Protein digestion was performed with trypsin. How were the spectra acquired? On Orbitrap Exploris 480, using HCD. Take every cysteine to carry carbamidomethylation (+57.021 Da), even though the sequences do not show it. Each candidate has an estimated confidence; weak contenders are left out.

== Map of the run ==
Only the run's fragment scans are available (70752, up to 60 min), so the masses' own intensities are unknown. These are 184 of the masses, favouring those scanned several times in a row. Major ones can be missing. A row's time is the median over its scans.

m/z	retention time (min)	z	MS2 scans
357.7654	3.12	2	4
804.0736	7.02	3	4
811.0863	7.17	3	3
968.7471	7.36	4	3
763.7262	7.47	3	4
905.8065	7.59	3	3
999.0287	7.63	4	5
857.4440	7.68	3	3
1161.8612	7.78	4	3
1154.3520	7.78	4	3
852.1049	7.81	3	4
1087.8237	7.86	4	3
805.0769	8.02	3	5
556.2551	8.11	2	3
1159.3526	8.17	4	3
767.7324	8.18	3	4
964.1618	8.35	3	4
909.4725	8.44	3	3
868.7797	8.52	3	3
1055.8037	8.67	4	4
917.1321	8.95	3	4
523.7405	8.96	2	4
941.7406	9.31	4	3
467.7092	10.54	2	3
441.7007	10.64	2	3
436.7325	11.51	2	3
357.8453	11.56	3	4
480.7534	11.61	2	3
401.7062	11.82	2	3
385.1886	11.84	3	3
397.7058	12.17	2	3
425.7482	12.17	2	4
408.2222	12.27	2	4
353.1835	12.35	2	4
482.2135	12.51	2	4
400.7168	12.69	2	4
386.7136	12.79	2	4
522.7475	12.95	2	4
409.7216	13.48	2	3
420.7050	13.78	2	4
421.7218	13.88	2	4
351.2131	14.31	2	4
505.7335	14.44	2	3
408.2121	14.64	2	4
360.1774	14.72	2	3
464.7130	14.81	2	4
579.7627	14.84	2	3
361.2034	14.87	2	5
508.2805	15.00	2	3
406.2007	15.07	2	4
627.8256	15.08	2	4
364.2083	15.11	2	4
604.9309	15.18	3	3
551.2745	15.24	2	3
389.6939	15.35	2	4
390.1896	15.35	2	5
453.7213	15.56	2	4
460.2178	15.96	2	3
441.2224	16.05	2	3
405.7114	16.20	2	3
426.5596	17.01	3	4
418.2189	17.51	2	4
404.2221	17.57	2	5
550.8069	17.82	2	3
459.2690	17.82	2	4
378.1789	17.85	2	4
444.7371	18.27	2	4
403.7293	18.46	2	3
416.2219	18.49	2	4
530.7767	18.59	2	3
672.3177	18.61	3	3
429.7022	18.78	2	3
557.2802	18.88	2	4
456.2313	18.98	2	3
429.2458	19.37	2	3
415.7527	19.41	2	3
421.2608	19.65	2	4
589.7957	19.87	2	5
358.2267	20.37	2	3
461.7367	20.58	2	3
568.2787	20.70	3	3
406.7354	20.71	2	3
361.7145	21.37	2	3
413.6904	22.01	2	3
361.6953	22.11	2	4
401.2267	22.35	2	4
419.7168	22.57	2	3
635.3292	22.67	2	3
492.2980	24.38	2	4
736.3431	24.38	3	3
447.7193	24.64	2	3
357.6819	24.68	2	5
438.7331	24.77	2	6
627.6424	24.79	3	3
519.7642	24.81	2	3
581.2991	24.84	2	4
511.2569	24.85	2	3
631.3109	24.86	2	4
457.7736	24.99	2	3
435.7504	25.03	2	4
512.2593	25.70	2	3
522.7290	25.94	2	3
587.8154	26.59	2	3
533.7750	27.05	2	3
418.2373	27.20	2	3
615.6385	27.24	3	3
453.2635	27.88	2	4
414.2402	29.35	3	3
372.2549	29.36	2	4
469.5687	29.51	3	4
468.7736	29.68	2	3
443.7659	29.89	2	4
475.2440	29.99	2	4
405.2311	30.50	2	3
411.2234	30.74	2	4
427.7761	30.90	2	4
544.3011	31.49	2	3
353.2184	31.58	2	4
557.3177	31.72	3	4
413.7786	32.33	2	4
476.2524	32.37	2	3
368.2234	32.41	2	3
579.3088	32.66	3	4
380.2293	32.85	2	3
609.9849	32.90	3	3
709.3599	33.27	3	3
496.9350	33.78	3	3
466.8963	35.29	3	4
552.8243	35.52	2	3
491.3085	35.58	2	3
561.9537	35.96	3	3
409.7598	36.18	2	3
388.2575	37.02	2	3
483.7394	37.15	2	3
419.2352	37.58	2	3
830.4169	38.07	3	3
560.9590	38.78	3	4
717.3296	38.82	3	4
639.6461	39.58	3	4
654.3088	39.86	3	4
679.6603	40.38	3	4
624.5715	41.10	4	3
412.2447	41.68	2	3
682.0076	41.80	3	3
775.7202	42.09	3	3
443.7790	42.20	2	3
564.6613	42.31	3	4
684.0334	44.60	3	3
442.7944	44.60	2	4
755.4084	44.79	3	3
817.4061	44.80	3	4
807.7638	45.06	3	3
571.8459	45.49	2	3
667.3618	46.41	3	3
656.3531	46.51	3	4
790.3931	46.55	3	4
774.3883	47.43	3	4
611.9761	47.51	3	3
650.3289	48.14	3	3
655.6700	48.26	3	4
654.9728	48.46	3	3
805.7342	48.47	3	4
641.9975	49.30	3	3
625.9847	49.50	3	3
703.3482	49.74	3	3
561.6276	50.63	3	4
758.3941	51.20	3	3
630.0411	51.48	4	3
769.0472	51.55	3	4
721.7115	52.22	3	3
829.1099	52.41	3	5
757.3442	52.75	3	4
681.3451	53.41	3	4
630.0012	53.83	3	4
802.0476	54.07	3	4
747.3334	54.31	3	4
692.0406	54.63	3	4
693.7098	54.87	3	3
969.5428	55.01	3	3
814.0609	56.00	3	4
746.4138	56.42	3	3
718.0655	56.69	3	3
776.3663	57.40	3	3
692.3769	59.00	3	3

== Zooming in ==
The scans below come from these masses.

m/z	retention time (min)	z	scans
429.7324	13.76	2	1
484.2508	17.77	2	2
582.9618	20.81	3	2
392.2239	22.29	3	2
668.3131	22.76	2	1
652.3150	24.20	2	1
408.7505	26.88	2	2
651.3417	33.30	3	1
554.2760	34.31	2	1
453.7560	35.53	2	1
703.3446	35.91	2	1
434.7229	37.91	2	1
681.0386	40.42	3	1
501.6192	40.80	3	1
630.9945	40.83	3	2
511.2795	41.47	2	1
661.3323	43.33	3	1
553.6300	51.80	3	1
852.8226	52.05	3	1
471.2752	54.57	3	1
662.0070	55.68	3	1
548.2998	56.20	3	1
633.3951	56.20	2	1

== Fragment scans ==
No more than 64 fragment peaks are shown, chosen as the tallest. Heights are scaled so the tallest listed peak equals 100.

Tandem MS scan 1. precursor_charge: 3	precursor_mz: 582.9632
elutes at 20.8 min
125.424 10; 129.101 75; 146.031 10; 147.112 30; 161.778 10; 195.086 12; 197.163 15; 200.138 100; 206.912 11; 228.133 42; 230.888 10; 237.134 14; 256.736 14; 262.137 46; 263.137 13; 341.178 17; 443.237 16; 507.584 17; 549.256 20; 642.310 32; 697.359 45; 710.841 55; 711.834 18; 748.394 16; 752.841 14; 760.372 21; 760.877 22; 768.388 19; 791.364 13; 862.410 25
Fragment matches:
y1	147.112
y2	262.137
y7	791.364
y8	862.410
y12++	642.310
y13++	710.841
y14++	760.372
b2	228.133
b8++	443.237
y1-H2O	129.101
a2	200.138
int HG	195.086
int VH	237.134
y14++ isotope	760.877
Sequences that fit:
1. NIVHGINHAEITADDK (0.99)

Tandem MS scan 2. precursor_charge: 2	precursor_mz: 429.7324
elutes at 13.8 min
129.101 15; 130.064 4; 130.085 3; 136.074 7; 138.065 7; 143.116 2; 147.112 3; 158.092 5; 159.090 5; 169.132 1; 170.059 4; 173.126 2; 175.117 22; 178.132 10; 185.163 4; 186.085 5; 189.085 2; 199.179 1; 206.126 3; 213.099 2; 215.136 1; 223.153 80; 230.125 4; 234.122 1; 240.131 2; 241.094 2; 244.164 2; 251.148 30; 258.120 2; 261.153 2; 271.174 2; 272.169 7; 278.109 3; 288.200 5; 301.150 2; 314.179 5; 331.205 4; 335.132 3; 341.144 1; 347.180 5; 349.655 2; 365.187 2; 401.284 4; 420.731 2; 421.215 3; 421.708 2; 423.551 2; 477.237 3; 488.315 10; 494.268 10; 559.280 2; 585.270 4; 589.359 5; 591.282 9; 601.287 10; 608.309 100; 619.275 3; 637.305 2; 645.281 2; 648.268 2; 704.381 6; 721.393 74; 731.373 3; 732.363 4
Fragment matches:
y1	175.117
y3	331.205
y4	494.268
y5	608.309
y6	721.393
b2	251.148
b3	365.187
b5	585.270
y1-NH3	158.092
y3-NH3	314.179
y4-NH3	477.237
y5-NH3	591.282
b3-H2O	347.180
a2	223.153
precursor-NH3++	421.215
int NY	278.109
int NYG	335.132
immonium Y	136.074
Sequences that fit:
1. HINYGVR (0.99)

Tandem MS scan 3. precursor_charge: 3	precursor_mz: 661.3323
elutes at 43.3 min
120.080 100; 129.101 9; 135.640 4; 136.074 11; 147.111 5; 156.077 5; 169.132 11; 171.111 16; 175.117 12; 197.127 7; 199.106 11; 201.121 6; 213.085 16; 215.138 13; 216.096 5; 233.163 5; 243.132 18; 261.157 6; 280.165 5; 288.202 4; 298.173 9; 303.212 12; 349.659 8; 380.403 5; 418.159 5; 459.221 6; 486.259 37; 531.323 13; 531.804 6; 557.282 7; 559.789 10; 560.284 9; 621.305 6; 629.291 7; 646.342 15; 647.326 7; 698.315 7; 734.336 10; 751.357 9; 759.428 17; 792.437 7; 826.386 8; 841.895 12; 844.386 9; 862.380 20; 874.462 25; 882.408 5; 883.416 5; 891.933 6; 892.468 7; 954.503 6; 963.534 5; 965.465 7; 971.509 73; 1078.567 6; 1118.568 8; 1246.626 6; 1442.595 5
Fragment matches: none
Sequences that fit: no confident match

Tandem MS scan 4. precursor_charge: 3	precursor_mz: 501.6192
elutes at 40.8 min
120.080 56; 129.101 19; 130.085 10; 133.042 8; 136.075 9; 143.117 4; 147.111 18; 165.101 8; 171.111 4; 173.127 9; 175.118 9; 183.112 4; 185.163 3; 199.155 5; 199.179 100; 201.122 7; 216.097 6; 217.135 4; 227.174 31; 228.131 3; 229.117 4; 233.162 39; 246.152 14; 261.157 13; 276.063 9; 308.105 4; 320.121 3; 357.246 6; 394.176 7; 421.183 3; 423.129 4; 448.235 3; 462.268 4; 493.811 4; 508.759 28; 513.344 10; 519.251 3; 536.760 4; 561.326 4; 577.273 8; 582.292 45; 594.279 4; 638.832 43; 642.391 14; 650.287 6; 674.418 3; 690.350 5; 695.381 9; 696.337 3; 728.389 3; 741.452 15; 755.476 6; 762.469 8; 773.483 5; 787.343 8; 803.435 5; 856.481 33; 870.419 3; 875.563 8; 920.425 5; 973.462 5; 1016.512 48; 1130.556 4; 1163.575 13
Fragment matches:
y1	147.111
y3	357.246
y4	513.344
y5	642.391
y6	741.452
y7	856.481
y8	1016.512
y8++	508.759
y9	1163.575
y9++	582.292
y10++	638.832
y11++	695.381
b2	227.174
y1-H2O	129.101
y1-NH3	130.085
a2	199.179
int VE-CO	201.122
int VE	229.117
int LF-CO	233.162
int LF	261.157
int CD	276.063
int FC	308.105
int LFC	421.183
int FCD	423.129
immonium F	120.080
immonium C(cam)	133.042
Sequences that fit:
1. IILFCDVERPLK (0.99)

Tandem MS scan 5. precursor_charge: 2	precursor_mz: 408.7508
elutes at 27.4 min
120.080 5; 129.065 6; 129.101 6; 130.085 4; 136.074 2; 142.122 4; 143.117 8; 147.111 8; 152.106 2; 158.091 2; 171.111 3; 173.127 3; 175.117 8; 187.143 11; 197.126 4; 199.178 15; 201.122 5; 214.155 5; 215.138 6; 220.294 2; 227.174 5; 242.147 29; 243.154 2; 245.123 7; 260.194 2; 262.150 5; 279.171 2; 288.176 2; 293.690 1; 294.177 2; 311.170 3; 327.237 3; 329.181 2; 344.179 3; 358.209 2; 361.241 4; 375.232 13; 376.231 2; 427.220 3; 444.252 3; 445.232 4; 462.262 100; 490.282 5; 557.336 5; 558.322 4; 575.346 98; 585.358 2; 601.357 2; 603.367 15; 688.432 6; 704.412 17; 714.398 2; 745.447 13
Fragment matches:
y1	175.117
y2	262.150
y3	375.232
y4	462.262
y5	575.346
y5++	288.176
y6	688.432
y7	745.447
b2	129.065
b3	242.147
y1-NH3	158.091
y2-NH3	245.123
y3-NH3	358.209
y4-H2O	444.252
y4-NH3	445.232
y5-H2O	557.336
y5-NH3	558.322
y5-H2O++	279.171
a3	214.155
int GI-CO	143.117
int GI	171.111
int IS-CO	173.127
int II-CO	199.178
int IS	201.122
int II	227.174
Sequences that fit:
1. AGIISISR (0.95)

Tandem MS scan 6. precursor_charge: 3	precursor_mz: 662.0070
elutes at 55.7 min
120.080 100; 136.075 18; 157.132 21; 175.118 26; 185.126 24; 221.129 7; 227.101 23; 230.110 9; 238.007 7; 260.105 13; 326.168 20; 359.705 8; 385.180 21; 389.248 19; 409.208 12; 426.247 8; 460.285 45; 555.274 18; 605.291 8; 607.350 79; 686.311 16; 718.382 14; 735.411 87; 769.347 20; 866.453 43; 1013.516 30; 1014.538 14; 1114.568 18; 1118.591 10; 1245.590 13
Fragment matches:
y3	389.248
y4	460.285
y5	607.350
y6	735.411
y7	866.453
y8	1013.516
y9	1114.568
y10	1245.590
b2	185.126
y6-NH3	718.382
a2	157.132
int PE	227.101
int TQ	230.110
int QM	260.105
int PEV	326.168
int PEVTQ	555.274
int PEVTQM	686.311
immonium F	120.080
Sequences that fit:
1. LAPEVTQMTFMQFASLR(+14.02) (0.55)

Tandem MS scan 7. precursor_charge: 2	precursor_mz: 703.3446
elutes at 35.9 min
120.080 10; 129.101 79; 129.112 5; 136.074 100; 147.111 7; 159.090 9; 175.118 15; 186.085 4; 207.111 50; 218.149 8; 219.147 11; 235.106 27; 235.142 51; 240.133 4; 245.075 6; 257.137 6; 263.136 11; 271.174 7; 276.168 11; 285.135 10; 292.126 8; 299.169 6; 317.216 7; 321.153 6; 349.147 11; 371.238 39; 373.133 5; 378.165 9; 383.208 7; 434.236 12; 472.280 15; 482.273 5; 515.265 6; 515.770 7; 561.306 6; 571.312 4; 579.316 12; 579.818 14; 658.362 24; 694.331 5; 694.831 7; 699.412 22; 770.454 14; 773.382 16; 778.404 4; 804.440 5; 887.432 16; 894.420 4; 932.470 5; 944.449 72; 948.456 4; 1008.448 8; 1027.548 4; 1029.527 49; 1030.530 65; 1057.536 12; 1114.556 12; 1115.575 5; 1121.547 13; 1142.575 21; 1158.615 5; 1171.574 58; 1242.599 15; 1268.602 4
Fragment matches:
y1	175.118
y3	371.238
y4	472.280
y5	658.362
y6	773.382
y7	887.432
y8	944.449
y9	1057.536
y10	1114.556
y11	1171.574
y12	1242.599
b2	235.106
b3	292.126
b4	349.147
a2	207.111
a4	321.153
precursor-H2O++	694.331
precursor-NH3++	694.831
int AGG	186.085
int AGGL	299.169
immonium R	129.112
immonium Y	136.074
immonium W	159.090
Sequences that fit:
1. YAGGLGNDWTPVR (0.99)

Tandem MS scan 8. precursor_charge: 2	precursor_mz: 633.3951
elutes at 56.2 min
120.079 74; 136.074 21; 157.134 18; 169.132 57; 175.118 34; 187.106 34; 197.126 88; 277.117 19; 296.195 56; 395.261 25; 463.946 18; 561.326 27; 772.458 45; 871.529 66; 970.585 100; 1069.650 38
Fragment matches:
y1	175.118
y6	772.458
y7	871.529
y8	970.585
y9	1069.650
b2	197.126
b3	296.195
b4	395.261
a2	169.132
Sequences that fit:
1. VPVVVEIILER (0.99)

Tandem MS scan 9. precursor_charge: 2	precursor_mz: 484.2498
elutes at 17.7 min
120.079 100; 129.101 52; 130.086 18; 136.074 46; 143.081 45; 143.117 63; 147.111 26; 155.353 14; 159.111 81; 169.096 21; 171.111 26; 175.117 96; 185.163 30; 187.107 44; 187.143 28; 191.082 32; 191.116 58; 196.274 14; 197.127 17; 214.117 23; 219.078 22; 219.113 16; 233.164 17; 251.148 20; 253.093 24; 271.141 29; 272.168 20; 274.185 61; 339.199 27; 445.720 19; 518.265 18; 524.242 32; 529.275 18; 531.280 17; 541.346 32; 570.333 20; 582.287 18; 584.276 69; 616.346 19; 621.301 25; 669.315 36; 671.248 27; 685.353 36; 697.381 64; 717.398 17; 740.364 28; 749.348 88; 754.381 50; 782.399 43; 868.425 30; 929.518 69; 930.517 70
Fragment matches: none
Sequences that fit: unknown

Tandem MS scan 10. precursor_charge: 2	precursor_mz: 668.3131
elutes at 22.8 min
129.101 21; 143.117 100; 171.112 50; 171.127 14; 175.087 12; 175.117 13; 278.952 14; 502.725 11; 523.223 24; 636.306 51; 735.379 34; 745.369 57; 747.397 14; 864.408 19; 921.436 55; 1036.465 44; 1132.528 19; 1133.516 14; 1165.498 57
Fragment matches: none
Sequences that fit: unidentified

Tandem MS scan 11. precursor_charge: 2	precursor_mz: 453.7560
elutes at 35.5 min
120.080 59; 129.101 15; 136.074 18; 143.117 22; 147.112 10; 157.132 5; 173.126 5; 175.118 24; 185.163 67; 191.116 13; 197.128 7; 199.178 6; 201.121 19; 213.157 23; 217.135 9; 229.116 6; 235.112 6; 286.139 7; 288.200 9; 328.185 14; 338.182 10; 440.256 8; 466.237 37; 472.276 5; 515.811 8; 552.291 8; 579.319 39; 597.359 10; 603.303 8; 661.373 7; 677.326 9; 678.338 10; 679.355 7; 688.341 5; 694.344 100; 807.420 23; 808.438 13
Fragment matches:
y1	175.118
y4	466.237
y5	579.319
y6	694.344
y7	807.420
b2	213.157
b3	328.185
y6-NH3	677.326
a2	185.163
int LD-CO	201.121
int LD	229.116
int DIG	286.139
immonium F	120.080
Sequences that fit:
1. VLDIGFSR (0.98)

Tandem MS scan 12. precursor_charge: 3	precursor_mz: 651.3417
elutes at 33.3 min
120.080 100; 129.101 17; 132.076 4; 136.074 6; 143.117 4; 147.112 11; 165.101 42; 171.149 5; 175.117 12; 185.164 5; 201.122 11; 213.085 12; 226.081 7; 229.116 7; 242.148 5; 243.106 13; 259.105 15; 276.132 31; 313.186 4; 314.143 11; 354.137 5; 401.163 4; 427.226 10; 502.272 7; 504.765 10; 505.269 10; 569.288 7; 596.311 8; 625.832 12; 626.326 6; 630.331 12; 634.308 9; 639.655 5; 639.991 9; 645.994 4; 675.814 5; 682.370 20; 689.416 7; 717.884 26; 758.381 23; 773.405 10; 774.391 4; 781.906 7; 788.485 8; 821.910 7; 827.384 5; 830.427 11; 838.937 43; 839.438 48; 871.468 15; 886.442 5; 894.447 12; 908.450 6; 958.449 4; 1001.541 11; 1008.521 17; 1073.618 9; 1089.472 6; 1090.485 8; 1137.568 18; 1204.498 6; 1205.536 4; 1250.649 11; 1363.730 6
Fragment matches:
y1	175.117
y4	502.272
y5	630.331
y6	758.381
y7	871.468
y8	1008.521
y8++	504.765
y9	1137.568
y9++	569.288
y10	1250.649
y10++	625.832
y11	1363.730
y11++	682.370
y12++	717.884
y13++	781.906
y14++	838.937
b2	276.132
y13-NH3++	773.405
y14-NH3++	830.427
y15-NH3++	894.447
b2-NH3	259.105
int LQ	242.148
int QN	243.106
int QAL	313.186
int NQA	314.143
int NQAL	427.226
immonium F	120.080
y8++ isotope	505.269
y14++ isotope	839.438
Sequences that fit:
1. FQNQALIEHLQQAQQR (0.99)

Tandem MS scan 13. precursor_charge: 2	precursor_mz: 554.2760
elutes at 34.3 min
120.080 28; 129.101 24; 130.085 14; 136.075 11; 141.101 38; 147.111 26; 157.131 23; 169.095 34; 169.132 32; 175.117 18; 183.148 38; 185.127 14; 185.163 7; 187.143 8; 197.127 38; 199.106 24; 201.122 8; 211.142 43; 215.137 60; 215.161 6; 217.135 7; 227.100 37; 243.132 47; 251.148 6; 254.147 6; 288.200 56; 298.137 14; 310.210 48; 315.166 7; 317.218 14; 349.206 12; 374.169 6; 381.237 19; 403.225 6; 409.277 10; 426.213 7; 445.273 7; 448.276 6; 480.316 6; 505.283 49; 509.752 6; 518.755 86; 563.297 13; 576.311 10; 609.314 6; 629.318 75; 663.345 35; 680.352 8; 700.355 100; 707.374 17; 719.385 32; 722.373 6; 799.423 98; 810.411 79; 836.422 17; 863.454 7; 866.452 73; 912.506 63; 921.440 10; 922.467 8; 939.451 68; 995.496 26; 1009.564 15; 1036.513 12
Fragment matches:
y1	147.111
y3	317.218
y4	445.273
y5	576.311
y6	663.345
y7	810.411
y8	939.451
y9	1036.513
y9++	518.755
b2	169.095
b3	298.137
y1-H2O	129.101
y1-NH3	130.085
y8-H2O	921.440
y9-H2O++	509.752
a2	141.101
int PEF	374.169
immonium F	120.080
Sequences that fit:
1. APEFSMQGLK (0.90)
Probably mixed in: VPLVAPEDLR [z=2] - y1 175.117, b2 197.127, y2 288.200, b3 310.210, y3 403.225, b4 409.277, b5 480.316, y5 629.318, y6 700.355, y7 799.423, y8 912.506, y9 1009.564

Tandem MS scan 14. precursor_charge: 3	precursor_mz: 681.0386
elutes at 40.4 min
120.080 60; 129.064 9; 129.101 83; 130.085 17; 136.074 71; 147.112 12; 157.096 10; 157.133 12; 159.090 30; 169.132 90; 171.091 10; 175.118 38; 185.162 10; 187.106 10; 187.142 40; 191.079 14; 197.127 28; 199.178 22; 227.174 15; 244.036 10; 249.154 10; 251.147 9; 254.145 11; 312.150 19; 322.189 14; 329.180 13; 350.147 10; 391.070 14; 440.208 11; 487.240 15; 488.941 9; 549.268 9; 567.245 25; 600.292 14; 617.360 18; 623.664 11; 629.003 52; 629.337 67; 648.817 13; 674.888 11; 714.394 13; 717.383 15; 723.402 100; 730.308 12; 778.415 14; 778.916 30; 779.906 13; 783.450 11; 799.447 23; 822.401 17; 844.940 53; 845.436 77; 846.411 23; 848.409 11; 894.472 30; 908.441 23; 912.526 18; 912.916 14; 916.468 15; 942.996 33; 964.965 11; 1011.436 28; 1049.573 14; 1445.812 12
Fragment matches:
y1	175.118
y2	322.189
y6	799.447
y7	912.526
y8	1049.573
y10++	617.360
y11++	674.888
y12	1445.812
y12++	723.402
y14++	844.940
y15++	894.472
y16++	942.996
y16+++	629.003
b2	157.096
b3	254.145
y12-H2O++	714.394
y13-H2O++	778.415
y13-NH3++	778.916
a2	129.101
int PVD	312.150
int PVDQ	440.208
immonium F	120.080
y16+++ isotope	629.337
y14++ isotope	845.436
Sequences that fit:
1. GVPVDQPDALHLHQLVFR (0.99)

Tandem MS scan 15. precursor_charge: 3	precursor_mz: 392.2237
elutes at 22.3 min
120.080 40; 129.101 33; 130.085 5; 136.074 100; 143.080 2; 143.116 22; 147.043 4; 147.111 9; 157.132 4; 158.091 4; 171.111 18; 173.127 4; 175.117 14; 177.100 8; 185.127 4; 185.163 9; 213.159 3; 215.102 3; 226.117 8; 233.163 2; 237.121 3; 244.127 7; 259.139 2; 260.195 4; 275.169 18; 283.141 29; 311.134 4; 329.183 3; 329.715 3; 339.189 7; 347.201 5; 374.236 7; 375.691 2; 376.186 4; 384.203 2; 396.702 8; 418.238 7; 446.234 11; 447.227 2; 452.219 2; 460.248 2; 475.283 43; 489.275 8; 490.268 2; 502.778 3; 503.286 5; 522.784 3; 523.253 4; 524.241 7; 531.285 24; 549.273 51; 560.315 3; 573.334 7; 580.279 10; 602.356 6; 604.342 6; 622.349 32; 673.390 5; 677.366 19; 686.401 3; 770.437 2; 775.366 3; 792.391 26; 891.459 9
Fragment matches:
y1	175.117
y3	452.219
y4	549.273
y5	677.366
y5++	339.189
y6	792.391
y6++	396.702
y7	891.459
y7++	446.234
y8++	502.778
y9++	531.285
b2	171.111
y1-NH3	158.091
y6-NH3	775.366
a2	143.116
int LV-CO	185.163
int LV	213.159
int VD	215.102
int DK	244.127
immonium Y	136.074
Sequences that fit:
1. IGLVDKPNYR (0.99)

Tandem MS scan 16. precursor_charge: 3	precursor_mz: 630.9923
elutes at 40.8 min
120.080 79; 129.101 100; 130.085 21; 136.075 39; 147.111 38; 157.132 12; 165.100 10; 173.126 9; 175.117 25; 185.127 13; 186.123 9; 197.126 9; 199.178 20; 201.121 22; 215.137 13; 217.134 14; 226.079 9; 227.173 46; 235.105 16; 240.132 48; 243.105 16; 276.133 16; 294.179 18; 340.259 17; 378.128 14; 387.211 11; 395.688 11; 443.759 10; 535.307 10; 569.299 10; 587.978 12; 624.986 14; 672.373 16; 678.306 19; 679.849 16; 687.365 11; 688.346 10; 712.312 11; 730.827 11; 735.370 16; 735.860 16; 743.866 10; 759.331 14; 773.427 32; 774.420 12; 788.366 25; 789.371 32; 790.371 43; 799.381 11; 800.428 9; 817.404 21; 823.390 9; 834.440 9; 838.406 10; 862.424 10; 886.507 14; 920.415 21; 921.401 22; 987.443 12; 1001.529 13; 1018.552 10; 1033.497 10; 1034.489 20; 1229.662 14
Fragment matches:
y1	147.111
y2	294.179
y4	535.307
y5	672.373
y6	773.427
y6++	387.211
y7	886.507
y7++	443.759
y8	1001.529
y10	1229.662
y11++	679.849
y12++	743.866
y13++	817.404
b13++	799.381
y1-H2O	129.101
y1-NH3	130.085
y12-NH3++	735.370
b2-H2O	240.132
b6-H2O	759.331
b8-H2O	987.443
b13-H2O++	790.371
precursor-H2O+++	624.986
immonium F	120.080
Sequences that fit:
1. EKFQEDLDITHQLFK (0.99)

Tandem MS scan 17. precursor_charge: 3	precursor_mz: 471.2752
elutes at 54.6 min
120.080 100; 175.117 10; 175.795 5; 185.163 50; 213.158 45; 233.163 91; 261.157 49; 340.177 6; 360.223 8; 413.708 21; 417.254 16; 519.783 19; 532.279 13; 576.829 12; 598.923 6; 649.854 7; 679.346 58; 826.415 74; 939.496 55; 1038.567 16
Fragment matches:
y1	175.117
y3	417.254
y4	532.279
y5	679.346
y5++	340.177
y6	826.415
y6++	413.708
y7	939.496
y8	1038.567
y8++	519.783
y10++	649.854
b2	261.157
a2	233.163
int LV-CO	185.163
int LV	213.158
int FLV	360.223
immonium F	120.080
Sequences that fit:
1. LFLVLFFDNKR (0.99)

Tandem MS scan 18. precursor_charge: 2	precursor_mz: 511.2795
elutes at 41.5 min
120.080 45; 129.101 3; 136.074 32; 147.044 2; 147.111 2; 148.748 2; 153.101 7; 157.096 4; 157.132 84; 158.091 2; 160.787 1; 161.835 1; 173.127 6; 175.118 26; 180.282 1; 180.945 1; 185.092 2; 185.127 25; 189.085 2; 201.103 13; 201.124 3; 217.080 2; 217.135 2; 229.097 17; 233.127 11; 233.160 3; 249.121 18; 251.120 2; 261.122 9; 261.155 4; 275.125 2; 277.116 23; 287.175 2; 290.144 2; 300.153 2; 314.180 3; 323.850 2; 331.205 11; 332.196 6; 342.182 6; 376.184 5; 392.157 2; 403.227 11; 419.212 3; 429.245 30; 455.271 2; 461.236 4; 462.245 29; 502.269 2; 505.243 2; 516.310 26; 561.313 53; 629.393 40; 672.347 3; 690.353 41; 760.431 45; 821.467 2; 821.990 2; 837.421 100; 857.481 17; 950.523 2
Fragment matches:
y1	175.118
y3	331.205
y4	462.245
y5	561.313
y6	690.353
y7	837.421
y7++	419.212
b2	185.127
b3	332.196
b4	461.236
y1-NH3	158.091
y6-H2O	672.347
b3-H2O	314.180
a2	157.132
precursor-H2O++	502.269
int GV-CO	129.101
int GV	157.096
int FE-CO	249.121
int IF	261.155
int FE	277.116
int FEV	376.184
immonium F	120.080
Sequences that fit:
1. AIFEVMGVR (0.99)

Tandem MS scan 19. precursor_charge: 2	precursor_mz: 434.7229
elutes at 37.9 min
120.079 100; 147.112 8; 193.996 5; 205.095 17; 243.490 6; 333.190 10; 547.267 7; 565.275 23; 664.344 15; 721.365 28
Fragment matches:
y1	147.112
y2	333.190
y4	565.275
y5	664.344
y6	721.365
b2	205.095
y4-H2O	547.267
immonium F	120.079
Sequences that fit:
1. FGVMTWK (0.99)

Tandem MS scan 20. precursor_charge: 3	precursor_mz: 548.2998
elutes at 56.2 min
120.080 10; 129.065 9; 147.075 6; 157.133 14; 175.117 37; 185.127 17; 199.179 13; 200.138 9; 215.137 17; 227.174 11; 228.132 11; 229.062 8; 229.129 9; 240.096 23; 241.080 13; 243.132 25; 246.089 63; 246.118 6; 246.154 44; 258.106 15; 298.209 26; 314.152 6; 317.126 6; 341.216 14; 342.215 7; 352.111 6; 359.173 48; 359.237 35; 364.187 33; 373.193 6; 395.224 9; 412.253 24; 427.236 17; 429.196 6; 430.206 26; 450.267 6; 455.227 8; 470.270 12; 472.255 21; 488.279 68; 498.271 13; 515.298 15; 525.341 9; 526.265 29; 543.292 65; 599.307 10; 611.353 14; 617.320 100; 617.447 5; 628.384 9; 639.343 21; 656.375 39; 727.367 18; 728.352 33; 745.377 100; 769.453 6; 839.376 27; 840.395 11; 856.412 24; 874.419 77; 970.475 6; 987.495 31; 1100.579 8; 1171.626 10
Fragment matches:
y1	175.117
y2	246.154
y3	359.237
y4	488.279
y5	617.320
y6	745.377
y6++	373.193
y7	874.419
y8	987.495
y9	1100.579
y10	1171.626
b2	246.089
b3	359.173
b4	472.255
b5	543.292
b6	656.375
b7	769.453
y2-NH3	229.129
y3-NH3	342.215
y4-H2O	470.270
y5-H2O	599.307
y6-H2O	727.367
y6-NH3	728.352
y6-H2O++	364.187
y7-H2O	856.412
y7-NH3++	429.196
y8-NH3	970.475
b2-NH3	229.062
b4-NH3	455.227
b5-NH3	526.265
b6-NH3	639.343
a5	515.298
a6	628.384
int IA-CO	157.133
int IA	185.127
int LI-CO	199.179
int NL-CO	200.138
int LE-CO	215.137
int LI	227.174
int NL	228.132
int EQ-H2O	240.096
int LE	243.132
int EQ	258.106
int LIA	298.209
int NLI	341.216
int NLIA	412.253
Sequences that fit:
1. MNLIAILEQEEIAR (0.99)

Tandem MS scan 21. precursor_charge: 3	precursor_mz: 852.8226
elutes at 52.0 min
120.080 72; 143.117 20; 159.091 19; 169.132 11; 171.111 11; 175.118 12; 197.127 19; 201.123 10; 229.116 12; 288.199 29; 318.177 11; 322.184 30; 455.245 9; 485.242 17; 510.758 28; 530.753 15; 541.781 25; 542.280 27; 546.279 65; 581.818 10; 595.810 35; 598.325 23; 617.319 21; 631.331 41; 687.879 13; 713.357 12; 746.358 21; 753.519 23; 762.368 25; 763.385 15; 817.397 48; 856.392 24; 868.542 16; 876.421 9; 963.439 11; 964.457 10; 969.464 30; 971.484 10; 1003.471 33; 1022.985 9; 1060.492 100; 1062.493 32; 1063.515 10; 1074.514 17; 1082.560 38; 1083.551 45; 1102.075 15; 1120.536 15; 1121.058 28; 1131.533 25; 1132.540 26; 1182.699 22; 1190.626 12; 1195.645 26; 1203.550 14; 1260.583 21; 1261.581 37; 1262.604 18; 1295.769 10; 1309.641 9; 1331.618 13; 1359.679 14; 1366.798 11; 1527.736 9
Fragment matches:
y7	753.519
y8	868.542
y11	1182.699
y12	1295.769
y13	1366.798
b9++	510.758
b10++	546.279
b11	1190.626
b11++	595.810
b12++	631.331
b13++	687.879
b9-NH3	1003.471
b10-NH3	1074.514
Sequences that fit:
1. ERGHILEGQAVALSNIDPVIALIK (0.90)
Probably mixed in: HTGIGFDQLLIVEAPSNPEVDFR [z=3] - y1 175.118, y2 322.184, y6 762.368, b8 856.392, y8 963.439, b9 969.464, y9 1060.492, b10 1082.560, y10 1131.533, b11 1195.645, y11 1260.583

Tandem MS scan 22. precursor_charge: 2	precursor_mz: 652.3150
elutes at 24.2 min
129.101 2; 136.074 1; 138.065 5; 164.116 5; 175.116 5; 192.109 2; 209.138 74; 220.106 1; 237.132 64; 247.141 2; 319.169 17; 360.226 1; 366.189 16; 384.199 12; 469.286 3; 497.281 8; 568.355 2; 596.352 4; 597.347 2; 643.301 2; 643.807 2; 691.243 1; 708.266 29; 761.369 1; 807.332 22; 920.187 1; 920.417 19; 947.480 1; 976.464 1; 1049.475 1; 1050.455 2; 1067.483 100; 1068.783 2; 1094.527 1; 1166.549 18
Fragment matches:
y1	175.116
y3	319.169
y7	708.266
y8	807.332
y9	920.417
y10	1067.483
y11	1166.549
b2	237.132
b3	384.199
b4	497.281
b5	596.352
y7-NH3	691.243
y10-H2O	1049.475
y10-NH3	1050.455
b3-H2O	366.189
a2	209.138
a4	469.286
a5	568.355
precursor-H2O++	643.301
int VF	247.141
int VFL	360.226
precursor-H2O++ isotope	643.807
Sequences that fit:
1. HVFLVGGCDGSR (0.99)

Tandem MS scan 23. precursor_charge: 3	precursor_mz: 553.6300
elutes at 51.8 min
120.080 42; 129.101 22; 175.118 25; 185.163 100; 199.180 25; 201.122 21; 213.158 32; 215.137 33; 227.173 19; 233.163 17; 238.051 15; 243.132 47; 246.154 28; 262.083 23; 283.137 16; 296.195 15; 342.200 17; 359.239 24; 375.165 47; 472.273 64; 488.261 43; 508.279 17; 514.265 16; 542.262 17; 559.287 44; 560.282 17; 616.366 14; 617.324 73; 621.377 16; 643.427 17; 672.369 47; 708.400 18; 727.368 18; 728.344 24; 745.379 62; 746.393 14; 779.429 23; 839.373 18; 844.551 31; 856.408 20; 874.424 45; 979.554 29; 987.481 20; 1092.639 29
Against scan 20, this peptide measures about 15.99 Da heavier. Shared peaks include that scan's y1, y2, y3, y5, y6 and y7. Shifted by that mass: scan 20's b2 to 262.083, b3 to 375.165, b5 to 559.287, b6 to 672.369.
Fragment matches:
y1	175.118
y2	246.154
y3	359.239
y5	617.324
y6	745.379
y7	874.424
b2	262.083
b3	375.165
b4	488.261
b5	559.287
b6	672.369
y6-H2O	727.368
y6-NH3	728.344
y7-H2O	856.408
b5-NH3	542.262
int LI-CO	199.180
int LE-CO	215.137
int LI	227.173
int LE	243.132
Sequences that fit:
1. M(+15.99)NLIAILEQEEIAR (0.99)

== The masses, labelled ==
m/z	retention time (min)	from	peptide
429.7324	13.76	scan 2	HINYGVR
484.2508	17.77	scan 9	unassigned
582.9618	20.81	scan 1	NIVHGINHAEITADDK
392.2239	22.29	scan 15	IGLVDKPNYR
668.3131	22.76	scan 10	unassigned
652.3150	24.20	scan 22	HVFLVGGCDGSR
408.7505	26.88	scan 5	AGIISISR
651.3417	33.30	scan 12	FQNQALIEHLQQAQQR
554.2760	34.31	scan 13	APEFSMQGLK
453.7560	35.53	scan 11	VLDIGFSR
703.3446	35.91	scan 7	YAGGLGNDWTPVR
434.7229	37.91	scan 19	FGVMTWK
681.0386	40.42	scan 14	GVPVDQPDALHLHQLVFR
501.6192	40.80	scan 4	IILFCDVERPLK
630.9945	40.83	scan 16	EKFQEDLDITHQLFK
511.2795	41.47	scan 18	AIFEVMGVR
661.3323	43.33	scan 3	unassigned
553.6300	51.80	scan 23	M(+15.99)NLIAILEQEEIAR
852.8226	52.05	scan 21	ERGHILEGQAVALSNIDPVIALIK
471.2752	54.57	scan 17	LFLVLFFDNKR
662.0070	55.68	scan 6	LAPEVTQMTFMQFASLR(+14.02) (uncertain)
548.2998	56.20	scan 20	MNLIAILEQEEIAR
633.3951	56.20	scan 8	VPVVVEIILER